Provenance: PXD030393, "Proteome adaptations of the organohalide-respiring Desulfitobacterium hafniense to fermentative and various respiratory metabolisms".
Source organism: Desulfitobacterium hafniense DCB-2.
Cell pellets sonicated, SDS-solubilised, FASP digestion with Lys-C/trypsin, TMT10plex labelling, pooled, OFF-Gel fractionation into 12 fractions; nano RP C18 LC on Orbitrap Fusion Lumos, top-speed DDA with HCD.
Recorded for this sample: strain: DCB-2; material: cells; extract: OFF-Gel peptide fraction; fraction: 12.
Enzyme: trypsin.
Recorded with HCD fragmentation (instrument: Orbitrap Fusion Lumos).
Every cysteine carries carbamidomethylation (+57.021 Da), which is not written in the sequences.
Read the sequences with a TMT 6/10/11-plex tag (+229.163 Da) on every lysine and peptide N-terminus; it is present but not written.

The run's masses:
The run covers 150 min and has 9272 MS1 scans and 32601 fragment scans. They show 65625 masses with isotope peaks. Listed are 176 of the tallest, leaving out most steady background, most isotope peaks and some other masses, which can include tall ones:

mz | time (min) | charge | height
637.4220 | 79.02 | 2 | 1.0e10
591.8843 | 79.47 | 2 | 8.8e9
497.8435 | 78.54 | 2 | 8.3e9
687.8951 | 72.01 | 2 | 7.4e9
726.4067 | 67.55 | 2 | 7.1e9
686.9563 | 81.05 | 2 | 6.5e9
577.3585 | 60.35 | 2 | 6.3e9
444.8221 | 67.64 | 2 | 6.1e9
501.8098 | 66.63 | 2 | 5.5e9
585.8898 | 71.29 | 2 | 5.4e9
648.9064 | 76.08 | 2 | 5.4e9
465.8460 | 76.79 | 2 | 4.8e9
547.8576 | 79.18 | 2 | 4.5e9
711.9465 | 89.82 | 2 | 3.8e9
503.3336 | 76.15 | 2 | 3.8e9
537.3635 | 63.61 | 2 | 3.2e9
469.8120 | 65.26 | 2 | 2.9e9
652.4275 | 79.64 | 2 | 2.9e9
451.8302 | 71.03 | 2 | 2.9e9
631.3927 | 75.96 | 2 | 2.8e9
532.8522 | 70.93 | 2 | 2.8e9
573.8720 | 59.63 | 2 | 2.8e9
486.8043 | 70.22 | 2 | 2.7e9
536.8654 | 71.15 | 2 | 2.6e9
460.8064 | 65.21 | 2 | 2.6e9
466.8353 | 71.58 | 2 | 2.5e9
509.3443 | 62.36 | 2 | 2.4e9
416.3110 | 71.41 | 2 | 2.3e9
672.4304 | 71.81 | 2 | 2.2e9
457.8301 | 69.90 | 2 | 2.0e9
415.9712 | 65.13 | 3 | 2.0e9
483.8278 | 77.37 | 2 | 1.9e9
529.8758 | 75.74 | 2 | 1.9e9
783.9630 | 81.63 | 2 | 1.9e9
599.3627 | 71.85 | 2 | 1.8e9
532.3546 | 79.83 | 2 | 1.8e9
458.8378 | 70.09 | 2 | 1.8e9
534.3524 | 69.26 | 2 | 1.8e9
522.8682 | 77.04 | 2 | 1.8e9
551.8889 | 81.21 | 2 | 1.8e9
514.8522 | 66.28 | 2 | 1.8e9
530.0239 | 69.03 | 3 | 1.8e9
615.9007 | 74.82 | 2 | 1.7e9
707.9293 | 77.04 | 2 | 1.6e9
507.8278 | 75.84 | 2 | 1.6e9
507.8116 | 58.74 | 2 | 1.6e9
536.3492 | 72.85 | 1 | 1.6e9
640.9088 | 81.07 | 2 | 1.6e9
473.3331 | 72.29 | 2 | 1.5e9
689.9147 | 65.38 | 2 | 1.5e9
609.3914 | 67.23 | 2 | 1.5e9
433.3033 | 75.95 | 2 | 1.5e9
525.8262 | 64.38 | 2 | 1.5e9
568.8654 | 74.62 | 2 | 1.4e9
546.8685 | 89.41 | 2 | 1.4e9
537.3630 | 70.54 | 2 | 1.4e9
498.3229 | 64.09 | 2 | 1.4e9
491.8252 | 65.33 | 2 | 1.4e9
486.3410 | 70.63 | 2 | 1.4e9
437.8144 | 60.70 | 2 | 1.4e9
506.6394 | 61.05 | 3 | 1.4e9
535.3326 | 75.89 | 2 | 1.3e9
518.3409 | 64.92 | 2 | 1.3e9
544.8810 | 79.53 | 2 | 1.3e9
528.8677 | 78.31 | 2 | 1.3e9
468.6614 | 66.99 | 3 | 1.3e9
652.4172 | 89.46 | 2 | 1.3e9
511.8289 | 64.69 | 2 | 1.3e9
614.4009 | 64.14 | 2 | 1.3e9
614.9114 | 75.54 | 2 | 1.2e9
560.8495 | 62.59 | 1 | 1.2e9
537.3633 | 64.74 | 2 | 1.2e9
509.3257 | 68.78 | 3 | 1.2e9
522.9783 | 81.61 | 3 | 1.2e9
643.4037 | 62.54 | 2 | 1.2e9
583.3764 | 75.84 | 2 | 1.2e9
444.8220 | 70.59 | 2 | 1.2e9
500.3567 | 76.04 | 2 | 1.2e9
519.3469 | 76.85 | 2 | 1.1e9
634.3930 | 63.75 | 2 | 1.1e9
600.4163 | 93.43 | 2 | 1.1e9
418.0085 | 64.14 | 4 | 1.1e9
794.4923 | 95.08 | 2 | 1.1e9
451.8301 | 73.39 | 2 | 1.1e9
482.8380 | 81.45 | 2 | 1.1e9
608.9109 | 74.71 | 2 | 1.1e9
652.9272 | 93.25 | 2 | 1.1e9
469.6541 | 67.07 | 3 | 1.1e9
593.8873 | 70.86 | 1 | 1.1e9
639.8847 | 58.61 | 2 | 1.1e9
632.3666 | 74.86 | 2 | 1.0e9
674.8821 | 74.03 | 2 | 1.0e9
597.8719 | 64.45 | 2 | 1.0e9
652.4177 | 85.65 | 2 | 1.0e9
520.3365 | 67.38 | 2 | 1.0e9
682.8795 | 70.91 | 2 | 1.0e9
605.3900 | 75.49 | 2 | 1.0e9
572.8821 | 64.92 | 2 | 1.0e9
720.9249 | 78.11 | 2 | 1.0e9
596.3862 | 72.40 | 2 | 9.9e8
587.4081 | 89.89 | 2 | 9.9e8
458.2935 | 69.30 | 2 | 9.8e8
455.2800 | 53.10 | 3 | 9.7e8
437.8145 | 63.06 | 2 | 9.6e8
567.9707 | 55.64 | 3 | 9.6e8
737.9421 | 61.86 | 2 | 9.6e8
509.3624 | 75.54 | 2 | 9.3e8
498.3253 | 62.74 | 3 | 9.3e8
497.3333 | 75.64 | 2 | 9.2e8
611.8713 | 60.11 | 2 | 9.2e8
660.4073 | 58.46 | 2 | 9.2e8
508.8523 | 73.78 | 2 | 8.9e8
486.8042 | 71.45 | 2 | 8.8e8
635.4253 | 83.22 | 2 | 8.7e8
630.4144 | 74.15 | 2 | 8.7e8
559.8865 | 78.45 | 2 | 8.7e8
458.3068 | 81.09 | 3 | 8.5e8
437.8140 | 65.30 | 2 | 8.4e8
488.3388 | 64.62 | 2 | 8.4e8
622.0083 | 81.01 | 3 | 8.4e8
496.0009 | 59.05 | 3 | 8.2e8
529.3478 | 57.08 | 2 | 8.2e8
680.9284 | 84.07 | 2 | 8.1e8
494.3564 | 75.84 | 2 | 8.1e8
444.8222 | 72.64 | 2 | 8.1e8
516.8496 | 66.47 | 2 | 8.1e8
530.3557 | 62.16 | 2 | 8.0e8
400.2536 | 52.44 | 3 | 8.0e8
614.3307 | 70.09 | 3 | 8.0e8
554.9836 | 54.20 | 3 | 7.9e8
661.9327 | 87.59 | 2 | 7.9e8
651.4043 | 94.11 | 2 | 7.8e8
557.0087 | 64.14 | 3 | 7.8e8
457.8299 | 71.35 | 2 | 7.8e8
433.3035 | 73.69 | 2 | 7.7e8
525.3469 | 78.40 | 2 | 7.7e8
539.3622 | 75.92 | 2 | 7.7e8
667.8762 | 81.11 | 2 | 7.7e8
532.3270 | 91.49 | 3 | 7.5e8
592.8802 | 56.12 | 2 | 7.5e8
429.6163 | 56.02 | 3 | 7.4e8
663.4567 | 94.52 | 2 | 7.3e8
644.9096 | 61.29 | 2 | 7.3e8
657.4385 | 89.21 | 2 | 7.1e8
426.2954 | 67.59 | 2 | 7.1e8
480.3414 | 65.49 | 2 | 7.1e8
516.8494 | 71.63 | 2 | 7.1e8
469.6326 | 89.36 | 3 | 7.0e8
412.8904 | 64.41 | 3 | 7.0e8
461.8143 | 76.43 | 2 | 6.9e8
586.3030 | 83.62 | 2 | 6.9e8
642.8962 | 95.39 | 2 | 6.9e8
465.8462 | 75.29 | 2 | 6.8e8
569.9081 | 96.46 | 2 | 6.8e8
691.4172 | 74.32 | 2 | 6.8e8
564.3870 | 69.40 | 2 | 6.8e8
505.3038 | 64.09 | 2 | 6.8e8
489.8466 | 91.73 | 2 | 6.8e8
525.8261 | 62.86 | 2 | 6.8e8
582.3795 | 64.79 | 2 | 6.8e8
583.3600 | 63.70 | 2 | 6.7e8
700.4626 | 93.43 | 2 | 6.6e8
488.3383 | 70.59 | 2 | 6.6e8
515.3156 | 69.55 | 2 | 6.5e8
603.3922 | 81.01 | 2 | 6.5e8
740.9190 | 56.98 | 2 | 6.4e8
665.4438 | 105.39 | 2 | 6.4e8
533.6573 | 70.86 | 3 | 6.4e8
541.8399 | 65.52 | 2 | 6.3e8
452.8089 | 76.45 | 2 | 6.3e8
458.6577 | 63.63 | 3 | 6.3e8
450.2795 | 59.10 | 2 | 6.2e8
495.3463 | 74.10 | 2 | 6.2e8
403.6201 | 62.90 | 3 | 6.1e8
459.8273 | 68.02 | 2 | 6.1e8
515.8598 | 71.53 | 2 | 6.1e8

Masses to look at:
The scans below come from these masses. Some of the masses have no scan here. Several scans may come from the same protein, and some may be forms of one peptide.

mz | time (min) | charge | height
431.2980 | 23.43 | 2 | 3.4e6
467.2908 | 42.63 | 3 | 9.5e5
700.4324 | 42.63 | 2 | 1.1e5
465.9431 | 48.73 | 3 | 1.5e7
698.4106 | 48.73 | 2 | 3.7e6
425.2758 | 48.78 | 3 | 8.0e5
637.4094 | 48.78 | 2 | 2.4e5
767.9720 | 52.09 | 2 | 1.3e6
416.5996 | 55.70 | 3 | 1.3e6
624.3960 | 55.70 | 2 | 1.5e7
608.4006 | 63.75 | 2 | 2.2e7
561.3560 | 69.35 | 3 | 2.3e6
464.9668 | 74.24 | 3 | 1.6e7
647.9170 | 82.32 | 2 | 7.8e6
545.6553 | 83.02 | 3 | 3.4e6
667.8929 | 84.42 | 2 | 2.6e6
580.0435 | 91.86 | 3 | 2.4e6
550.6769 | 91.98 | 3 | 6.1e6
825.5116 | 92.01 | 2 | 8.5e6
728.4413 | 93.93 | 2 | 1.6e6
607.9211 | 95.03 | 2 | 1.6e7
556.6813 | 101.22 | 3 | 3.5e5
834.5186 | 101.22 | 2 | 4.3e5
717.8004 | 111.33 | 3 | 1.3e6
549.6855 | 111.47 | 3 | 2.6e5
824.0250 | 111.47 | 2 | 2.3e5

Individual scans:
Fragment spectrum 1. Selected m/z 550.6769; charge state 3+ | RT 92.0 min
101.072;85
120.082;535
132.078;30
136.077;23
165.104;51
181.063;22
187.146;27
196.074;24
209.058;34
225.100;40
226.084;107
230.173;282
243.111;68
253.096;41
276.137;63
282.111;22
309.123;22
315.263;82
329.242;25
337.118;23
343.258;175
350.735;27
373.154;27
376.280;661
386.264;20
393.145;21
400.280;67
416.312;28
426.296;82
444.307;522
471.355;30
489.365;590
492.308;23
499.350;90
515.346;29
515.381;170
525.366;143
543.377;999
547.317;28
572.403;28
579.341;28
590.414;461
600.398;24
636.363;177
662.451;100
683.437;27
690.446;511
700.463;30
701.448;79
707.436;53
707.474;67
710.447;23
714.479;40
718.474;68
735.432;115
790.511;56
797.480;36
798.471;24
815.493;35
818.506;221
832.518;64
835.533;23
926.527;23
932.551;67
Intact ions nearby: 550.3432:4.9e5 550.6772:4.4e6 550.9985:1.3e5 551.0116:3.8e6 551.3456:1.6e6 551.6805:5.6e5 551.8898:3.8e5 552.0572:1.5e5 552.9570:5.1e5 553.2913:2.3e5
What each peak is: y1 376.280, y2 489.365, y3 590.414, y4 718.474, y5 832.518, b1 343.258, b2 444.307, b3 543.377, b4 690.446, b5 818.506, b6 932.551, y2-H2O 471.355, y3-H2O 572.403, y4-H2O 700.463, y4-NH3 701.448, y4-H2O++ 350.735, y5-NH3 815.493, b2-H2O 426.296, b3-H2O 525.366, a1 315.263, a2 416.312, a3 515.381, a4 662.451, a5 790.511, int. QN 243.111, int. FQ 276.137, immonium Q 101.072, immonium F 120.082, intact tag 230.173
Sequences that fit:
- ITVFQNQTLK: 99%
Protein: Cell division protein (Dhaf_2994, B8FYU4)

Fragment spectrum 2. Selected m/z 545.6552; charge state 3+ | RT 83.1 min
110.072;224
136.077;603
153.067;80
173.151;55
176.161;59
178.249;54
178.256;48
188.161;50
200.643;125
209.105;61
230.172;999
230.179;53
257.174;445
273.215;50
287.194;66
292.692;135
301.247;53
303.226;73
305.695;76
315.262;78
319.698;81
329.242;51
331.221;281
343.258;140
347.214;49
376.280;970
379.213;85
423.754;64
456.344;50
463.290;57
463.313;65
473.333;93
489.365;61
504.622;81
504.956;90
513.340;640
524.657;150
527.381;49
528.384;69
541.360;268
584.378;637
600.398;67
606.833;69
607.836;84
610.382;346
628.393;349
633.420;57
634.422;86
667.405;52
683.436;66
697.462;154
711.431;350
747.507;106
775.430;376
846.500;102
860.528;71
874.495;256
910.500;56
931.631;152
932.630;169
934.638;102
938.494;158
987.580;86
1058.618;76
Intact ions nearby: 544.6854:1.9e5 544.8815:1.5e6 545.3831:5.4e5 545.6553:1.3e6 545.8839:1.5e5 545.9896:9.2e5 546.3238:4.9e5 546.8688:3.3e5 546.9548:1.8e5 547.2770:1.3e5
What each peak is: y1 376.280, y2 513.340, y2++ 257.174, y3 584.378, y3++ 292.692, y4 697.462, y5 860.528, b1 331.221, b3 541.360, b4 628.393, b5 775.430, b6 938.494, b4-H2O 610.382, b5-CH4SO 711.431, b6-CH4SO 874.495, b7-CH4SO 987.580, b8-CH4SO 1058.618, a1 303.226, a4 600.398, a6 910.500, int. AH 209.105, immonium H 110.072, immonium Y 136.077, intact tag 230.172
Sequences that fit:
- TPLSM(ox)YLAHK: 99%
Protein: Putative pyruvate, phosphate dikinase regulatory protein (Dhaf_4252, B8FUI8) (or a close relative)

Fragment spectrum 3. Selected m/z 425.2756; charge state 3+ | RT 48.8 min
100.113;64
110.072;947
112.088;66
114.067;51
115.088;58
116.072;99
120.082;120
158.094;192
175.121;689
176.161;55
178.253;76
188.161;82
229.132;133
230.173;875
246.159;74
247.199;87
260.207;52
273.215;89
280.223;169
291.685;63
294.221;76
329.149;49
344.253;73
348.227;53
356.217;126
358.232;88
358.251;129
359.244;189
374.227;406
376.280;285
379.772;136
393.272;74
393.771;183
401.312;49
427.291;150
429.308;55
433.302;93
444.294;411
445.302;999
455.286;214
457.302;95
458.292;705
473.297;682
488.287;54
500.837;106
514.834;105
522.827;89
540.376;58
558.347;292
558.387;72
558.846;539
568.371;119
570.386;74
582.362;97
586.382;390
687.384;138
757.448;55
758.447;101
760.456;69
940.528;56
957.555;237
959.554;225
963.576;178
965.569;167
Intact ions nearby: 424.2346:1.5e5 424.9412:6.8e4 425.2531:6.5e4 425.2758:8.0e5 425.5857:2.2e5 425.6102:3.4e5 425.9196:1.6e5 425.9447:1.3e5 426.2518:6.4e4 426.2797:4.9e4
What each peak is: y1 175.121, y2 246.159, y3 359.244, y4 488.287, y6 687.384, b1++ 294.221, b2++ 358.251, b3++ 393.771, b4++ 458.292, b5++ 514.834, y1-NH3 158.094, y2-NH3 229.132, int. QAE 329.149, immonium R-NH3 112.088, intact tag 230.173
Sequences that fit:
- KQAEIAR: 99%
Protein: histidine kinase (Dhaf_1253, B8G195)

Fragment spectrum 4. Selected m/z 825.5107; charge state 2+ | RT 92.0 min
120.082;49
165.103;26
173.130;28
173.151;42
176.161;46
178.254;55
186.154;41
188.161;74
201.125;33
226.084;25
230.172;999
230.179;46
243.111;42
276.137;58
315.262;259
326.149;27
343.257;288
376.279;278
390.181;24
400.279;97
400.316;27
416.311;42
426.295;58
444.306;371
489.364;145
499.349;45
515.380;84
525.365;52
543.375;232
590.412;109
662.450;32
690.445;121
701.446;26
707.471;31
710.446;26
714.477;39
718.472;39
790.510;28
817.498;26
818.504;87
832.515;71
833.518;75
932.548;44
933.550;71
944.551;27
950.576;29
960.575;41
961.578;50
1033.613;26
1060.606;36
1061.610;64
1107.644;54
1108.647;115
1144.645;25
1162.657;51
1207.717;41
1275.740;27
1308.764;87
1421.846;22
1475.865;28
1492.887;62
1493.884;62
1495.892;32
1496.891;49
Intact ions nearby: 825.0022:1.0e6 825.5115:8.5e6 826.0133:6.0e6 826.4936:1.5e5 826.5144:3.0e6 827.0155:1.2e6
Same neutral mass as scan 1, at another charge and at about the same time. Recurring here: scan 1's b4, b5, b6, y1, y2, y3, y4 and y5.
What each peak is: y1 376.279, y2 489.364, y3 590.412, y4 718.472, y5 832.515, y6 960.575, y7 1107.644, b1 343.257, b2 444.306, b3 543.375, b4 690.445, b5 818.504, b6 932.548, b7 1060.606, y4-NH3 701.446, b2-H2O 426.295, b3-H2O 525.365, a1 315.262, a2 416.311, a3 515.380, a4 662.450, a5 790.510, int. TV-CO 173.130, int. TV 201.125, int. QN 243.111, int. FQ 276.137, int. FQN 390.181, immonium F 120.082, intact tag 230.172, y5 M+1 833.518
Sequences that fit:
- ITVFQNQTLK: 99%
Protein: Cell division protein (Dhaf_2994, B8FYU4)

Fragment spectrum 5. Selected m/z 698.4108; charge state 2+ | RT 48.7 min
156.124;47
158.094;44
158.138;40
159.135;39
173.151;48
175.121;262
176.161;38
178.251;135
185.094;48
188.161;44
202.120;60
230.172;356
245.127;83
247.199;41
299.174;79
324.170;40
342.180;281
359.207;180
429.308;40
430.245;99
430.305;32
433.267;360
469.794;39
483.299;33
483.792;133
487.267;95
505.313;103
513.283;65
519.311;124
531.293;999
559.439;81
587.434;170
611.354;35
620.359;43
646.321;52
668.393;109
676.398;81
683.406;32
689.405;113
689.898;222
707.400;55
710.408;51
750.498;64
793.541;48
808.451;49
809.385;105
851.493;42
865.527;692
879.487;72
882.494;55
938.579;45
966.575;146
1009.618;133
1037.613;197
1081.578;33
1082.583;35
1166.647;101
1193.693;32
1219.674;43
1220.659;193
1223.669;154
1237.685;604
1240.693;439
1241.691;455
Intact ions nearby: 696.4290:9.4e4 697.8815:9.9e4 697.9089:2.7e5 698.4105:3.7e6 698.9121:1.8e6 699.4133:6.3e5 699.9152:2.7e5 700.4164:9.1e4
What each peak is: y1 175.121, y3 359.207, y4 430.245, y5 531.293, y6 646.321, y7 809.385, b1 587.434, b2 750.498, b3 865.527, b4 966.575, b4++ 483.792, b5 1037.613, b5++ 519.311, b7++ 611.354, y1-NH3 158.094, y2-NH3 245.127, y3-NH3 342.180, y5-H2O 513.283, a1 559.439, a4 938.579, a5 1009.618, prec-H2O++ 689.405, prec-NH3++ 689.898, int. PS 185.094, intact tag 230.172
Sequences that fit:
- KYDTAPSR: 99%
Protein: Stage 0 sporulation protein A homolog (Dhaf_3021, B8FZY3)

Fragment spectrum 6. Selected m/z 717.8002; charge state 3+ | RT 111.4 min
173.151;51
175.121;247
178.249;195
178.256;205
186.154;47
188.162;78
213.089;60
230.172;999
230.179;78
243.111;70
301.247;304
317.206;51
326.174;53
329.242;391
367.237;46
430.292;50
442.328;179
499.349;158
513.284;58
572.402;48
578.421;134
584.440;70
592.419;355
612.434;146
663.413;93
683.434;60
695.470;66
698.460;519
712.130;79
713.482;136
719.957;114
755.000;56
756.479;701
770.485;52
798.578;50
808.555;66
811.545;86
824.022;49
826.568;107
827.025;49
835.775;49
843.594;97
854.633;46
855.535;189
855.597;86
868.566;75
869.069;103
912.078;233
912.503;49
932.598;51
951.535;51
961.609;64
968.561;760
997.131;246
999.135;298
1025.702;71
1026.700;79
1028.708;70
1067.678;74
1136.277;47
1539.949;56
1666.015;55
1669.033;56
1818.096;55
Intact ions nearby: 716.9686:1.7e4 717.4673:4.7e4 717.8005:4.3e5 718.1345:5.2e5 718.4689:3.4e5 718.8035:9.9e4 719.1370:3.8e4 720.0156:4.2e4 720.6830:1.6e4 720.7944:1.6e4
What each peak is: y1 175.121, y6 756.479, y8 968.561, y9++ 663.413, y10++ 719.957, y11 1539.949, y11++ 770.485, y12++ 827.025, y13++ 855.535, y14++ 912.078, b1 329.242, b2 442.328, b3 499.349, b4 612.434, b5 713.482, b6 826.568, b7++ 592.419, b9++ 698.460, b10++ 755.000, b11++ 811.545, b12++ 868.566, b13++ 932.598, y4-NH3 513.284, y8-NH3 951.535, b5-H2O 695.470, b6-H2O 808.555, a1 301.247, a4 584.440, a6 798.578, prec-NH3+++ 712.130, int. PD 213.089, int. NQ 243.111, int. PDL 326.174, int. TLK 572.402, int. LKPD 683.434, intact tag 230.172, b12++ M+1 869.069
Sequences that fit:
- VIGLTLKPDLLNQIR: 99%
Protein: Putative pyruvate, phosphate dikinase regulatory protein (Dhaf_4252, B8FUI8) (or a close relative)

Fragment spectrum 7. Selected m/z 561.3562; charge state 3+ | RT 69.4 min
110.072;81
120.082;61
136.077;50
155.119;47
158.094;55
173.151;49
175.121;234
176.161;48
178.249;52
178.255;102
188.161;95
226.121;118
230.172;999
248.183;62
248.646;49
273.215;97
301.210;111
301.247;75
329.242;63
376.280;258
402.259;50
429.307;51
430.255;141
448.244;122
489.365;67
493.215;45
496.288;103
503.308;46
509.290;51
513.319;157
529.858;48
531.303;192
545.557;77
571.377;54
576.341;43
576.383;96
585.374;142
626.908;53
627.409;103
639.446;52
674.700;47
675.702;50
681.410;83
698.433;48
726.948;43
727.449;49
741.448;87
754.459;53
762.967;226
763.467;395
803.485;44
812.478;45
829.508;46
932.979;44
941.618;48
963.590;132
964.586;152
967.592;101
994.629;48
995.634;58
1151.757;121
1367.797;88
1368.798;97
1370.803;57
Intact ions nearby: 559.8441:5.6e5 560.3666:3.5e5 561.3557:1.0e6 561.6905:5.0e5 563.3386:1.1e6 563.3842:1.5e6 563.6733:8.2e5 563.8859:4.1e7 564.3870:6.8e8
What each peak is: y1 175.121, y4 513.319, y6 941.618, y8 1151.757, y8++ 576.383, y9++ 626.908, b1 301.210, b2 430.255, b3 531.303, b5 741.448, b6 812.478, b7++ 585.374, y1-NH3 158.094, y4-NH3 496.288, a1 273.215, a2 402.259, a3 503.308, int. PLAK 639.446, intact tag 230.172
Sequences that fit:
- AETPLAKPQIR: 99%
Protein: 4Fe-4S ferredoxin iron-sulfur binding domain protein (Dhaf_3155, B8G1C5)

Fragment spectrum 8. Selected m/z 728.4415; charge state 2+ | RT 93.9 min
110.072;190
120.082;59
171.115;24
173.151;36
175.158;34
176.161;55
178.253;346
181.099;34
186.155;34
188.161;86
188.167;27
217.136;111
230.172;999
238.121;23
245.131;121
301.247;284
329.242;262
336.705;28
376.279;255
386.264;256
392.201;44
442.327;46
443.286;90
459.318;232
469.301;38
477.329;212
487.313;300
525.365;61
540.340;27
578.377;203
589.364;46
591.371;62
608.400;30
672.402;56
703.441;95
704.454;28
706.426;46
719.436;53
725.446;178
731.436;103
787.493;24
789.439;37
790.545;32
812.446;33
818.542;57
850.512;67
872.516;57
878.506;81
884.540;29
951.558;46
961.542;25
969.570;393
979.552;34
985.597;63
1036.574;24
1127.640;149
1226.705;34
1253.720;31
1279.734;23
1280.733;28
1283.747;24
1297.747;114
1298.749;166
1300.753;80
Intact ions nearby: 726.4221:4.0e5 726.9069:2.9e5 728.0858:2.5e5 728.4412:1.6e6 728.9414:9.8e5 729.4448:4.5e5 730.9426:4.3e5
What each peak is: y1 376.279, y2 477.329, y3 578.377, y4 725.446, y5 872.516, y6 969.570, y8 1127.640, b1 329.242, b2 386.264, b3 487.313, b5 731.436, b6 878.506, b7 979.552, y6-H2O 951.558, b3-H2O 469.301, b7-H2O 961.542, a1 301.247, a3 459.318, a5 703.441, a6 850.512, prec-H2O++ 719.436, int. PF-CO 217.136, int. PF 245.131, int. PFF 392.201, immonium F 120.082, intact tag 230.172
Sequences that fit:
- VGTPFFTTK: 99%
Protein: histidine kinase (Dhaf_1253, B8G195)

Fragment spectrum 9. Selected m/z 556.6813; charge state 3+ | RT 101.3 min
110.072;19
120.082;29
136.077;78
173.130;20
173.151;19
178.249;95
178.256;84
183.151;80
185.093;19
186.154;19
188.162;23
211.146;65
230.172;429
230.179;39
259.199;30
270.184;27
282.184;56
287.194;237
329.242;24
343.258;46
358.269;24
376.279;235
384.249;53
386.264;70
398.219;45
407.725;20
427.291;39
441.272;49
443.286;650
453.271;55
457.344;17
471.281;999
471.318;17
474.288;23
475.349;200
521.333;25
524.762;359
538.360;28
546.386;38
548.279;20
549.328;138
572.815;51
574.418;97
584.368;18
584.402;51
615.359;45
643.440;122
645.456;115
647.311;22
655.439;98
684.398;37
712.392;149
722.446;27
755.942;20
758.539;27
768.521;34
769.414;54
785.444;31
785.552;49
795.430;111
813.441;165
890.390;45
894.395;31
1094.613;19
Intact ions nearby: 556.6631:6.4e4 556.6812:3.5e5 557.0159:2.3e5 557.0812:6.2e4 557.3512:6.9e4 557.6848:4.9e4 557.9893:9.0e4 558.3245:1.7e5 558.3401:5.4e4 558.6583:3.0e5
What each peak is: y1 376.279, y2 475.349, y3 574.418, y4 645.456, y5 758.539, b1 287.194, b2 386.264, b3 549.328, b4 712.392, b5 813.441, b8 1094.613, b5-H2O 795.430, a1 259.199, a2 358.269, a3 521.333, a4 684.398, a5 785.444, int. AVV 270.184, int. PLA 282.184, immonium Y 136.077, intact tag 230.172
Sequences that fit:
- GVYYTPLAVVK: 99%
Protein: site-specific DNA-methyltransferase (adenine-specific) (Dhaf_2617, B8FVD4)

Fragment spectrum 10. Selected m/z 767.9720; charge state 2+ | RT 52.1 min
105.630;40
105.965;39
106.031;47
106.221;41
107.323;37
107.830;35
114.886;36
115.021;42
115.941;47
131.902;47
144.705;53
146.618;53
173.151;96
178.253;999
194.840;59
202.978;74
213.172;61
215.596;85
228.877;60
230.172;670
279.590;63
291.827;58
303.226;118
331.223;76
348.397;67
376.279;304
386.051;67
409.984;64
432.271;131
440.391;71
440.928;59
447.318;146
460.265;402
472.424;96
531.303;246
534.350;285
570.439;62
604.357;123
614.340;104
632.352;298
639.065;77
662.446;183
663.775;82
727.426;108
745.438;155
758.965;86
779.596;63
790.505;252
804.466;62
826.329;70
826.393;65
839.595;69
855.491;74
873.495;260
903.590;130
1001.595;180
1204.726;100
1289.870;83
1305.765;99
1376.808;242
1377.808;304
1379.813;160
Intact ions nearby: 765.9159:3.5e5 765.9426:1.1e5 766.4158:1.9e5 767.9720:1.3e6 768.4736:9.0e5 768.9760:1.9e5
What each peak is: no assignments
Sequences that fit: unknown

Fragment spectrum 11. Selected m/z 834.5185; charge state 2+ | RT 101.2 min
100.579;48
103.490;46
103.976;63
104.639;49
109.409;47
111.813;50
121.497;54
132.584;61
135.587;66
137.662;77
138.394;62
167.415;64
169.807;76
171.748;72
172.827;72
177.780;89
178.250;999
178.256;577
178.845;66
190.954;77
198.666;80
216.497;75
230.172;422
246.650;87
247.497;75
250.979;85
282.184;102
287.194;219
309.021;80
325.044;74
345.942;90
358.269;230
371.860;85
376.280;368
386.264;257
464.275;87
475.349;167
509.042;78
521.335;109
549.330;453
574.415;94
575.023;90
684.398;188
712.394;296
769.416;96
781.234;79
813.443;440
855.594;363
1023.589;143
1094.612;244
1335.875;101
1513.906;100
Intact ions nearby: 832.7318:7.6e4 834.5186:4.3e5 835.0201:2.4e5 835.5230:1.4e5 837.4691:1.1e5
Same neutral mass as scan 9, in a different charge state and at about the same time. Shared peaks include that scan's b2, b3, b4, b5, b8, y1, y2 and y3.
What each peak is: y1 376.280, y2 475.349, y3 574.415, y6 855.594, b1 287.194, b2 386.264, b3 549.330, b4 712.394, b5 813.443, b7 1023.589, b8 1094.612, a2 358.269, a3 521.335, a4 684.398, int. PLA 282.184, intact tag 230.172
Sequences that fit:
- GVYYTPLAVVK: 99%
Protein: site-specific DNA-methyltransferase (adenine-specific) (Dhaf_2617, B8FVD4)

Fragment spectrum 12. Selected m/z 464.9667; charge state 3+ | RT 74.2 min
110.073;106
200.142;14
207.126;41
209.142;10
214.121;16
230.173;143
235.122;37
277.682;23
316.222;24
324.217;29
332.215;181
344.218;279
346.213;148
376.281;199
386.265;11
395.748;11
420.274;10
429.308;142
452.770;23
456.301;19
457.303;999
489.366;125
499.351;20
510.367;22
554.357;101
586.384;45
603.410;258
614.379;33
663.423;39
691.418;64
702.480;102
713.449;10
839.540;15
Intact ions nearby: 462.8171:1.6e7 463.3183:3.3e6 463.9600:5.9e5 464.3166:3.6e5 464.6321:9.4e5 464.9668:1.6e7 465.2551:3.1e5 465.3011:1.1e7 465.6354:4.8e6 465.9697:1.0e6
What each peak is: y1 376.281, y2 489.366, y3 603.410, y4 702.480, y5 839.540, y5++ 420.274, b1 344.218, b2 457.303, b3 554.357, b4 691.418, b4++ 346.213, b5++ 395.748, b6++ 452.770, y3-NH3 586.384, a1 316.222, a2 429.308, a4 663.423, int. PH-CO 207.126, int. VN 214.121, int. PH 235.122, immonium H 110.073, intact tag 230.173
Sequences that fit:
- NLPHVNLK: 99%
Protein: Pyridoxal phosphate homeostasis protein (Dhaf_4047, B8FT41)

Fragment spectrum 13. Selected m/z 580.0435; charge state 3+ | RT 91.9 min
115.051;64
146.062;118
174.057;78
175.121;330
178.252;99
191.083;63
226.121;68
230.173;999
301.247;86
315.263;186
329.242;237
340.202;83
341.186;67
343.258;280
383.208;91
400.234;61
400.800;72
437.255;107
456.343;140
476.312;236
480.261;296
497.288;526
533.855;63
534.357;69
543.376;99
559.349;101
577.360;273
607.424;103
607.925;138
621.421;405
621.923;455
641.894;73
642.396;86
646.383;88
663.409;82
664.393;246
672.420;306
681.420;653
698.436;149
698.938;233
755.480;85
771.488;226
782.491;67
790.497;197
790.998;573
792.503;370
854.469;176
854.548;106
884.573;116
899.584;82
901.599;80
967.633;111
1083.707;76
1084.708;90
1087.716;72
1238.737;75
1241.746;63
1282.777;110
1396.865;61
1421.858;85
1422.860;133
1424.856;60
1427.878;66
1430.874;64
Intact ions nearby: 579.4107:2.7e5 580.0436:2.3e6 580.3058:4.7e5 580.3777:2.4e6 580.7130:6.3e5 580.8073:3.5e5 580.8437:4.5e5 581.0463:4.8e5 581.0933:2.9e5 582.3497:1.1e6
What each peak is: y1 175.121, y3 400.234, y4 497.288, y5 854.548, y6 967.633, y7++ 533.855, y9 1282.777, y9++ 641.894, y10++ 698.436, b1 343.258, b2 456.343, b3 543.376, b4 672.420, b5 771.488, b6 884.573, b7++ 621.421, y3-NH3 383.208, y4-NH3 480.261, a1 315.263, intact tag 230.173, y7++ M+1 534.357, b7++ M+1 621.923, y9++ M+1 642.396, y10++ M+1 698.938
Sequences that fit:
- ILSEVLKPPQR: 99%
Protein: Phosphate butyryltransferase (Dhaf_3543, B8FQA0)

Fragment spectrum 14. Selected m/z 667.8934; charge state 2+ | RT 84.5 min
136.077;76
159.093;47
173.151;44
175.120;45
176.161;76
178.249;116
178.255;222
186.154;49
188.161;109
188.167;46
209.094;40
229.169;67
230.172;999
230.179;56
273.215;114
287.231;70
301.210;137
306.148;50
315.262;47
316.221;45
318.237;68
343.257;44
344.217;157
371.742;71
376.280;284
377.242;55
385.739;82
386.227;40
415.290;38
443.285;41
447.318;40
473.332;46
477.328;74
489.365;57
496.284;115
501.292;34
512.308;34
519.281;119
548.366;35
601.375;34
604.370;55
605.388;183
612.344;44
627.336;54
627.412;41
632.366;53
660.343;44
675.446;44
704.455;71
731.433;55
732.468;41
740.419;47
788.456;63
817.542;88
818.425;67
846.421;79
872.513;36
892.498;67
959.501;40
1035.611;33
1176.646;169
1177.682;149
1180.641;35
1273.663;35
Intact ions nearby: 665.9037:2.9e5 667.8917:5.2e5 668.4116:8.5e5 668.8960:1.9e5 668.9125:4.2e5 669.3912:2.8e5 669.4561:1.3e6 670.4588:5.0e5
What each peak is: y1 376.280, y2 489.365, y3 675.446, y4 732.468, y5 892.498, y6++ 496.284, b1 344.217, b2 443.285, b4 660.343, b5 846.421, b6 959.501, a1 316.221, a2 415.290, a5 818.425, immonium W 159.093, intact tag 230.172
Sequences that fit:
- NVCGWIK: 99%
Protein: 2-hydroxyglutaryl-CoA dehydratase D-component (Dhaf_4399, B8FVK2)

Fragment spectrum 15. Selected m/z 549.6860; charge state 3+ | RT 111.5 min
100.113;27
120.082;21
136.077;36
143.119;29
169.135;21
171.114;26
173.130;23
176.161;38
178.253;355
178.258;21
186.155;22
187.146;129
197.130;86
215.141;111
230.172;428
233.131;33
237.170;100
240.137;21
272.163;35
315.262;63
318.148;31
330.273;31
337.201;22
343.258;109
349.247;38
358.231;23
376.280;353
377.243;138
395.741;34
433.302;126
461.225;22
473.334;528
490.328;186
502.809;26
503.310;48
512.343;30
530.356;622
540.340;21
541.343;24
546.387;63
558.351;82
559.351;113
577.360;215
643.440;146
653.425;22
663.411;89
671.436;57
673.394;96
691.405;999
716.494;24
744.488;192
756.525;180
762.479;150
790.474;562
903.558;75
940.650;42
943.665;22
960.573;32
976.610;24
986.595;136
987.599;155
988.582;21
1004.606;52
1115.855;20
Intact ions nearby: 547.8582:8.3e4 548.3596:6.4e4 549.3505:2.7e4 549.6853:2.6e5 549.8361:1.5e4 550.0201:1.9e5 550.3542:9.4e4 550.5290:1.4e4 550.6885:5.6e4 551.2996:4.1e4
What each peak is: y1 376.280, y2 473.334, y2++ 237.170, y3 530.356, y4 643.440, y5 744.488, b1 377.243, b2 490.328, b3 577.360, b4 691.405, b5 790.474, b6 903.558, b7 1004.606, y3-H2O 512.343, b3-H2O 559.351, b4-H2O 673.394, b7-H2O 986.595, a1 349.247, a4 663.411, a5 762.479, a7 976.610, int. LG-CO 143.119, int. LG 171.114, int. IT-CO 187.146, int. IT-H2O 197.130, int. IT 215.141, int. TLG 272.163, immonium F 120.082, intact tag 230.172, b7-H2O M+1 987.599
Sequences that fit:
- FLSNVITLGPK: 99%
Protein: Cytoplasmic chaperone TorD family protein (Dhaf_1209, B8G152)

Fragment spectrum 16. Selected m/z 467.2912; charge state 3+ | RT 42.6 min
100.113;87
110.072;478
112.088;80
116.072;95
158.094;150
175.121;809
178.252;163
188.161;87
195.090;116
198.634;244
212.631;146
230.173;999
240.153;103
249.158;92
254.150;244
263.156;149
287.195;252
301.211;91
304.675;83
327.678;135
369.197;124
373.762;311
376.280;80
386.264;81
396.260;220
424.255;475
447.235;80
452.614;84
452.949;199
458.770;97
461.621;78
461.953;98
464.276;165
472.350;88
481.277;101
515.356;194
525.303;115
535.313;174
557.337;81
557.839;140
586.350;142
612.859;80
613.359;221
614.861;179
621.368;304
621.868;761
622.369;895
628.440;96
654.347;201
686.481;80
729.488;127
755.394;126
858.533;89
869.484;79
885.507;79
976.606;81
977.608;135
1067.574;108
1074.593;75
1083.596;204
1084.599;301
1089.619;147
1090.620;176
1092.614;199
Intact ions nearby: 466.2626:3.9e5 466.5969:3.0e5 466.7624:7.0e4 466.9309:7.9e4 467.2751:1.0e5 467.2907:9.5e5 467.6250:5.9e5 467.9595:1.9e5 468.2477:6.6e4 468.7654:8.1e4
What each peak is: y1 175.121, y4++ 373.762, y6 976.606, y7++ 557.337, b1 287.195, b2 424.255, b2++ 212.631, b3 525.303, b3++ 263.156, b4 654.347, b4++ 327.678, b5 755.394, y1-NH3 158.094, y2-NH3 515.356, y3-NH3 628.440, y4-NH3 729.488, y5-NH3 858.533, b3-H2O++ 254.150, b5-H2O++ 369.197, a2 396.260, immonium H 110.072, immonium R-NH3 112.088, intact tag 230.173
Sequences that fit:
- GHTETLKR: 99%
Protein: Stage 0 sporulation protein A homolog (Dhaf_3021, B8FZY3)

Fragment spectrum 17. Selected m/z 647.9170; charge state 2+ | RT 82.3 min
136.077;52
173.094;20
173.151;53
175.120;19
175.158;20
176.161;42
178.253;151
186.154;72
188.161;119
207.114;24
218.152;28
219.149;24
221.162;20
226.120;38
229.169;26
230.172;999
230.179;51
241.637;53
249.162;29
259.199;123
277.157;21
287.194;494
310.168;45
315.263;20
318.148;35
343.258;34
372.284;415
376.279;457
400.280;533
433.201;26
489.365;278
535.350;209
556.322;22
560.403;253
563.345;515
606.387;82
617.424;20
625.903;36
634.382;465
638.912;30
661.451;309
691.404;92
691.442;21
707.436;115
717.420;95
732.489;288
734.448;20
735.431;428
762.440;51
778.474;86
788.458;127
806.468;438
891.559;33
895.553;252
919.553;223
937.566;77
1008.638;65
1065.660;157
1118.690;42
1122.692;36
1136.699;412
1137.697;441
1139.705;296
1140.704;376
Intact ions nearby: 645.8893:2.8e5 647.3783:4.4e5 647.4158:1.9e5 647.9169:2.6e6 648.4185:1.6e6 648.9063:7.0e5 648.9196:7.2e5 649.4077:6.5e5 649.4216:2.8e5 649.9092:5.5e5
What each peak is: y1 376.279, y2 489.365, y3 560.403, y4 661.451, y5 732.489, y6 895.553, y7 1008.638, b1 287.194, b2 400.280, b3 563.345, b4 634.382, b5 735.431, b6 806.468, b7 919.553, b5-H2O 717.420, b6-H2O 788.458, a1 259.199, a2 372.284, a3 535.350, a4 606.387, a5 707.436, a6 778.474, a7 891.559, prec-H2O++ 638.912, int. AT 173.094, int. LY-CO 249.162, int. LY 277.157, immonium Y 136.077, intact tag 230.172
Sequences that fit:
- GLYATALK: 99%
Protein: 2-hydroxyglutaryl-CoA dehydratase D-component (Dhaf_4399, B8FVK2)

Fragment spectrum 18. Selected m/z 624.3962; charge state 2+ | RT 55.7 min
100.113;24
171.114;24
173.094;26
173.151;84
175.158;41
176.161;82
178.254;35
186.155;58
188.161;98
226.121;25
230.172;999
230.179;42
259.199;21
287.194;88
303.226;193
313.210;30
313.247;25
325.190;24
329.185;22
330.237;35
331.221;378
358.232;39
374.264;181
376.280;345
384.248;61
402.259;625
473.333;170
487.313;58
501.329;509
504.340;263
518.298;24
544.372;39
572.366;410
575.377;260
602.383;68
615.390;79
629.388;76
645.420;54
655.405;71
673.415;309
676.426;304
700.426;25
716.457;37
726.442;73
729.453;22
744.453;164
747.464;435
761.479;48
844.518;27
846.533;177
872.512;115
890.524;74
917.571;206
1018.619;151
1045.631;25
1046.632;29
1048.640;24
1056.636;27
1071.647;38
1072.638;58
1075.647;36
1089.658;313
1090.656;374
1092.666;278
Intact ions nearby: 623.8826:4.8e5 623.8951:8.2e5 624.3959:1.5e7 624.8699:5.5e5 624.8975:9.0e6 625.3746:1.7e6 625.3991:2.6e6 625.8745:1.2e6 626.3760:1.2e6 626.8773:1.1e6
What each peak is: y1 376.280, y2 504.340, y3 575.377, y4 676.426, y5 747.464, y6 846.533, y7 917.571, b1 331.221, b2 402.259, b3 501.329, b4 572.366, b5 673.415, b6 744.453, b7 872.512, y2-NH3 487.313, y5-H2O 729.453, b2-H2O 384.248, b5-H2O 655.405, b6-H2O 726.442, a1 303.226, a2 374.264, a3 473.333, a4 544.372, a5 645.420, a6 716.457, a7 844.518, prec-H2O++ 615.390, int. AV 171.114, int. AT 173.094, intact tag 230.172
Sequences that fit:
- TAVATAQK: 99%
Protein: Cell division protein (Dhaf_2994, B8FYU4)

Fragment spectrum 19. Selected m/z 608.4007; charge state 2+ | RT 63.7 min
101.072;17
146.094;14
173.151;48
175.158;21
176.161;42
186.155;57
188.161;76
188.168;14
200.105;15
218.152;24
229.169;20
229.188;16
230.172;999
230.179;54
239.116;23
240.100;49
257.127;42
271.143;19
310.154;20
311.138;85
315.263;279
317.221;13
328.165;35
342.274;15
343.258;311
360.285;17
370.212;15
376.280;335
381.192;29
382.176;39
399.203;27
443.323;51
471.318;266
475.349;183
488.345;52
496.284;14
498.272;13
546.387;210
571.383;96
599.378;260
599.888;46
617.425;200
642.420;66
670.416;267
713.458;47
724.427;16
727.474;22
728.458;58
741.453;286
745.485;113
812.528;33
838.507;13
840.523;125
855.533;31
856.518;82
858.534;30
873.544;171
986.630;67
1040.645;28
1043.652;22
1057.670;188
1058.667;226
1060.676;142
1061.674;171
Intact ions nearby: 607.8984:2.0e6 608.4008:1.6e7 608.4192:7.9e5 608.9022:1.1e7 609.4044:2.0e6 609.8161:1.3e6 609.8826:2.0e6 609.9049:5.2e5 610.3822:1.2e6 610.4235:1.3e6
What each peak is: y1 376.280, y2 475.349, y3 546.387, y4 617.425, y5 745.485, y6 873.544, b1 343.258, b2 471.318, b3 599.378, b4 670.416, b5 741.453, b6 840.523, y5-NH3 728.458, y6-NH3 856.518, b5-NH3 724.427, a1 315.263, a2 443.323, a3 571.383, a4 642.420, a5 713.458, a6 812.528, prec-NH3++ 599.888, int. QA 200.105, int. QQ 257.127, int. QAA 271.143, int. QQA 328.165, int. QAAV 370.212, int. QQAA 399.203, immonium Q 101.072, intact tag 230.172
Sequences that fit:
- IQQAAVK: 99%
Protein: Pyridoxal phosphate homeostasis protein (Dhaf_4047, B8FT41)

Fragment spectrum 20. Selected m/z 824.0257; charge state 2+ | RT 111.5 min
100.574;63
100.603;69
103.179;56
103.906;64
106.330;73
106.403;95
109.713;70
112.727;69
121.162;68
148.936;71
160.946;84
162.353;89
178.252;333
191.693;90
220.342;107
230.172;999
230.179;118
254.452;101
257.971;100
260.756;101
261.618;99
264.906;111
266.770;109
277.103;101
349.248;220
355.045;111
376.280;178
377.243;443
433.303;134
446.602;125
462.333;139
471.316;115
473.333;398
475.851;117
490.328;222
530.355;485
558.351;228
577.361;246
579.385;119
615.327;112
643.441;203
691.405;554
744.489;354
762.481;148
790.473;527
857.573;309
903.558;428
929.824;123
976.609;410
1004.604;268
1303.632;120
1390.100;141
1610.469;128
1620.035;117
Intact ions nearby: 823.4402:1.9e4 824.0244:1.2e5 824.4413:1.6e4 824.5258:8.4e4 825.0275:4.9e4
Same neutral mass as scan 15, in a different charge state and at about the same time. The peaks in common include that scan's b5, b6, b7, y1, y2, y3, y4 and y5.
What each peak is: y1 376.280, y2 473.333, y3 530.355, y4 643.441, y5 744.489, y6 857.573, b1 377.243, b2 490.328, b3 577.361, b4 691.405, b5 790.473, b6 903.558, b7 1004.604, a1 349.248, a2 462.333, a5 762.481, a7 976.609, intact tag 230.172
Sequences that fit:
- FLSNVITLGPK: 99%
Protein: Cytoplasmic chaperone TorD family protein (Dhaf_1209, B8G152)

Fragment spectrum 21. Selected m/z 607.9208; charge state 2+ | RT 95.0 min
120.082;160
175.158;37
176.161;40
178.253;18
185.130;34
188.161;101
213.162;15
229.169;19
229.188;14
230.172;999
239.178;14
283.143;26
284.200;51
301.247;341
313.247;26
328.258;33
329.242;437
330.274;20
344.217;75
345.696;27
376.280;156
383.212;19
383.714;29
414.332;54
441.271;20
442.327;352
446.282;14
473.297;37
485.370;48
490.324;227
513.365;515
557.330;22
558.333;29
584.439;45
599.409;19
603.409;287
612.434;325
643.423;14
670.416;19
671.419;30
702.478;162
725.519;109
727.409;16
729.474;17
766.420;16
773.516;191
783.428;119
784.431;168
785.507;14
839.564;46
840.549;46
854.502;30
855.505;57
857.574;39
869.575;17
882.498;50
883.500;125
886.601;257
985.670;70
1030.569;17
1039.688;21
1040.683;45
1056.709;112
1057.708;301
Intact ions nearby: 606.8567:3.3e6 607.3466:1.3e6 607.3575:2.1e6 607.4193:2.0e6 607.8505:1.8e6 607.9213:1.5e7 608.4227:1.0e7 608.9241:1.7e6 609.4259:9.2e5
What each peak is: y1 376.280, y2 490.324, y3 603.409, y4 702.478, y5 773.516, y6 886.601, b1 329.242, b2 442.327, b3 513.365, b4 612.434, b5 725.519, b6 839.564, y2-NH3 473.297, y6-NH3 869.575, a1 301.247, a2 414.332, a3 485.370, a4 584.439, prec-NH3++ 599.409, int. LA 185.130, int. VL 213.162, int. LAV 284.200, intact tag 230.172
Sequences that fit:
- VLAVLNK: 95%
Protein: Uroporphyrinogen-III decarboxylase-like protein (Dhaf_2640, B8FW54)

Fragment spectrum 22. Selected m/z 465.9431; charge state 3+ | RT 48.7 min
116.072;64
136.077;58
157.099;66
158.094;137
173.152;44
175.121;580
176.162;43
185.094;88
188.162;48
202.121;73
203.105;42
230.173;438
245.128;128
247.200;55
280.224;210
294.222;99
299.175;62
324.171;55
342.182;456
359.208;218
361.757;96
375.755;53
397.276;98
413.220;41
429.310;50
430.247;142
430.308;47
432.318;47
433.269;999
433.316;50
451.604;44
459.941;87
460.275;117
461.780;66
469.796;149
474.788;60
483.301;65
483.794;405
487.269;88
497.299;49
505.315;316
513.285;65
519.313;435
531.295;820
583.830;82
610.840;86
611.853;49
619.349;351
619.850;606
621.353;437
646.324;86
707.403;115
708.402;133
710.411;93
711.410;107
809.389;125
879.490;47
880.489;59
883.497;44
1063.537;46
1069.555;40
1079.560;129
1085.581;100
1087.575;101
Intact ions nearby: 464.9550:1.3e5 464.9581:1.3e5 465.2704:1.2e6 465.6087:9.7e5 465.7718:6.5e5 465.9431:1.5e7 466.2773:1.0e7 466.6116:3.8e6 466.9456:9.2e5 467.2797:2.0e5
Same neutral mass as scan 5, in a different charge state and at about the same time. The peaks in common include that scan's b4++, b5++, y1, y3, y4, y5, y6 and y7.
What each peak is: y1 175.121, y3 359.208, y4 430.247, y5 531.295, y6 646.324, y7 809.389, b1++ 294.222, b2++ 375.755, b3++ 433.269, b4++ 483.794, b5++ 519.313, y1-NH3 158.094, y2-NH3 245.128, y3-NH3 342.182, y4-NH3 413.220, y5-H2O 513.285, b4-H2O++ 474.788, prec-H2O+++ 459.941, int. PS-CO 157.099, int. PS 185.094, immonium Y 136.077, intact tag 230.173, prec-H2O+++ M+1 460.275
Sequences that fit:
- KYDTAPSR: 99%
Protein: Stage 0 sporulation protein A homolog (Dhaf_3021, B8FZY3)

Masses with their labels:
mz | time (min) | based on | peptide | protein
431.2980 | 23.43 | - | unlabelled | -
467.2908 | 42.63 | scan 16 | GHTETLKR | Stage 0 sporulation protein A homolog (B8FZY3)
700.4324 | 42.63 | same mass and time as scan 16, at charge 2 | GHTETLKR | Stage 0 sporulation protein A homolog (B8FZY3)
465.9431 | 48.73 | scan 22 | KYDTAPSR | Stage 0 sporulation protein A homolog (B8FZY3)
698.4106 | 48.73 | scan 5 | KYDTAPSR | Stage 0 sporulation protein A homolog (B8FZY3)
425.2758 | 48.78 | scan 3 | KQAEIAR | histidine kinase (B8G195)
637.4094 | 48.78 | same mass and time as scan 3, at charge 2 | KQAEIAR | histidine kinase (B8G195)
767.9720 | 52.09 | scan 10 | unlabelled | -
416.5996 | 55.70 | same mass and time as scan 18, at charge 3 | TAVATAQK | Cell division protein (B8FYU4)
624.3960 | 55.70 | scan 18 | TAVATAQK | Cell division protein (B8FYU4)
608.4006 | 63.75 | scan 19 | IQQAAVK | Pyridoxal phosphate homeostasis protein (B8FT41)
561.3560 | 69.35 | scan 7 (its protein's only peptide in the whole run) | AETPLAKPQIR | 4Fe-4S ferredoxin iron-sulfur binding domain protein (B8G1C5) (rests on one peptide)
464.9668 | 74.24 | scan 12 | NLPHVNLK | Pyridoxal phosphate homeostasis protein (B8FT41)
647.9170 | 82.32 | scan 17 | GLYATALK | 2-hydroxyglutaryl-CoA dehydratase D-component (B8FVK2)
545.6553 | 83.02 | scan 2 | TPLSM(ox)YLAHK | Dhaf_4252 (or a close relative)
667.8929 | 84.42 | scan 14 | NVCGWIK | 2-hydroxyglutaryl-CoA dehydratase D-component (B8FVK2)
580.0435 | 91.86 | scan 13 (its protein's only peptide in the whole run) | ILSEVLKPPQR | Phosphate butyryltransferase (B8FQA0) (rests on one peptide)
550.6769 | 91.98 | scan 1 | ITVFQNQTLK | Cell division protein (B8FYU4)
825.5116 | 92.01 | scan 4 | ITVFQNQTLK | Cell division protein (B8FYU4)
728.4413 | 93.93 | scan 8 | VGTPFFTTK | histidine kinase (B8G195)
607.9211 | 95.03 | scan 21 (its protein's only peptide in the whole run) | VLAVLNK | Uroporphyrinogen-III decarboxylase-like protein (B8FW54) (rests on one peptide)
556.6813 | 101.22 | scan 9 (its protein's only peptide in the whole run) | GVYYTPLAVVK | site-specific DNA-methyltransferase (adenine-specific) (B8FVD4) (rests on one peptide)
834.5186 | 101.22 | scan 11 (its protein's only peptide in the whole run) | GVYYTPLAVVK | site-specific DNA-methyltransferase (adenine-specific) (B8FVD4) (rests on one peptide)
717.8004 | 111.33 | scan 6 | VIGLTLKPDLLNQIR | Dhaf_4252 (or a close relative)
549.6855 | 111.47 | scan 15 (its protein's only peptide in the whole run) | FLSNVITLGPK | Cytoplasmic chaperone TorD family protein (B8G152) (rests on one peptide)
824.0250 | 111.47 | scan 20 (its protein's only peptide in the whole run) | FLSNVITLGPK | Cytoplasmic chaperone TorD family protein (B8G152) (rests on one peptide)

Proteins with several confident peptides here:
- Scans 1, 4 and 18: 2 peptides of Cell division protein (Dhaf_2994, B8FYU4). These scans cover residues 85-92 and 525-534 of its 704 residues.
- Scans 2 and 6: 2 peptides of Putative pyruvate, phosphate dikinase regulatory protein (Dhaf_4252, B8FUI8). These scans cover residues 158-167 and 194-208 of its 273 residues. Each could also come from a close relative.
- Scans 3 and 8: 2 peptides of histidine kinase (Dhaf_1253, B8G195). These scans cover residues 284-290 and 585-593 of its 638 residues.
- Scans 5, 16 and 22: 2 peptides of Stage 0 sporulation protein A homolog (Dhaf_3021, B8FZY3). These scans cover residues 201-208 and 224-231 of its 264 residues.
- Scans 12 and 19: 2 peptides of Pyridoxal phosphate homeostasis protein (Dhaf_4047, B8FT41). These scans cover residues 14-20 and 189-196 of its 233 residues.
- Scans 14 and 17: 2 peptides of 2-hydroxyglutaryl-CoA dehydratase D-component (Dhaf_4399, B8FVK2). These scans cover residues 51-65 of its 335 residues.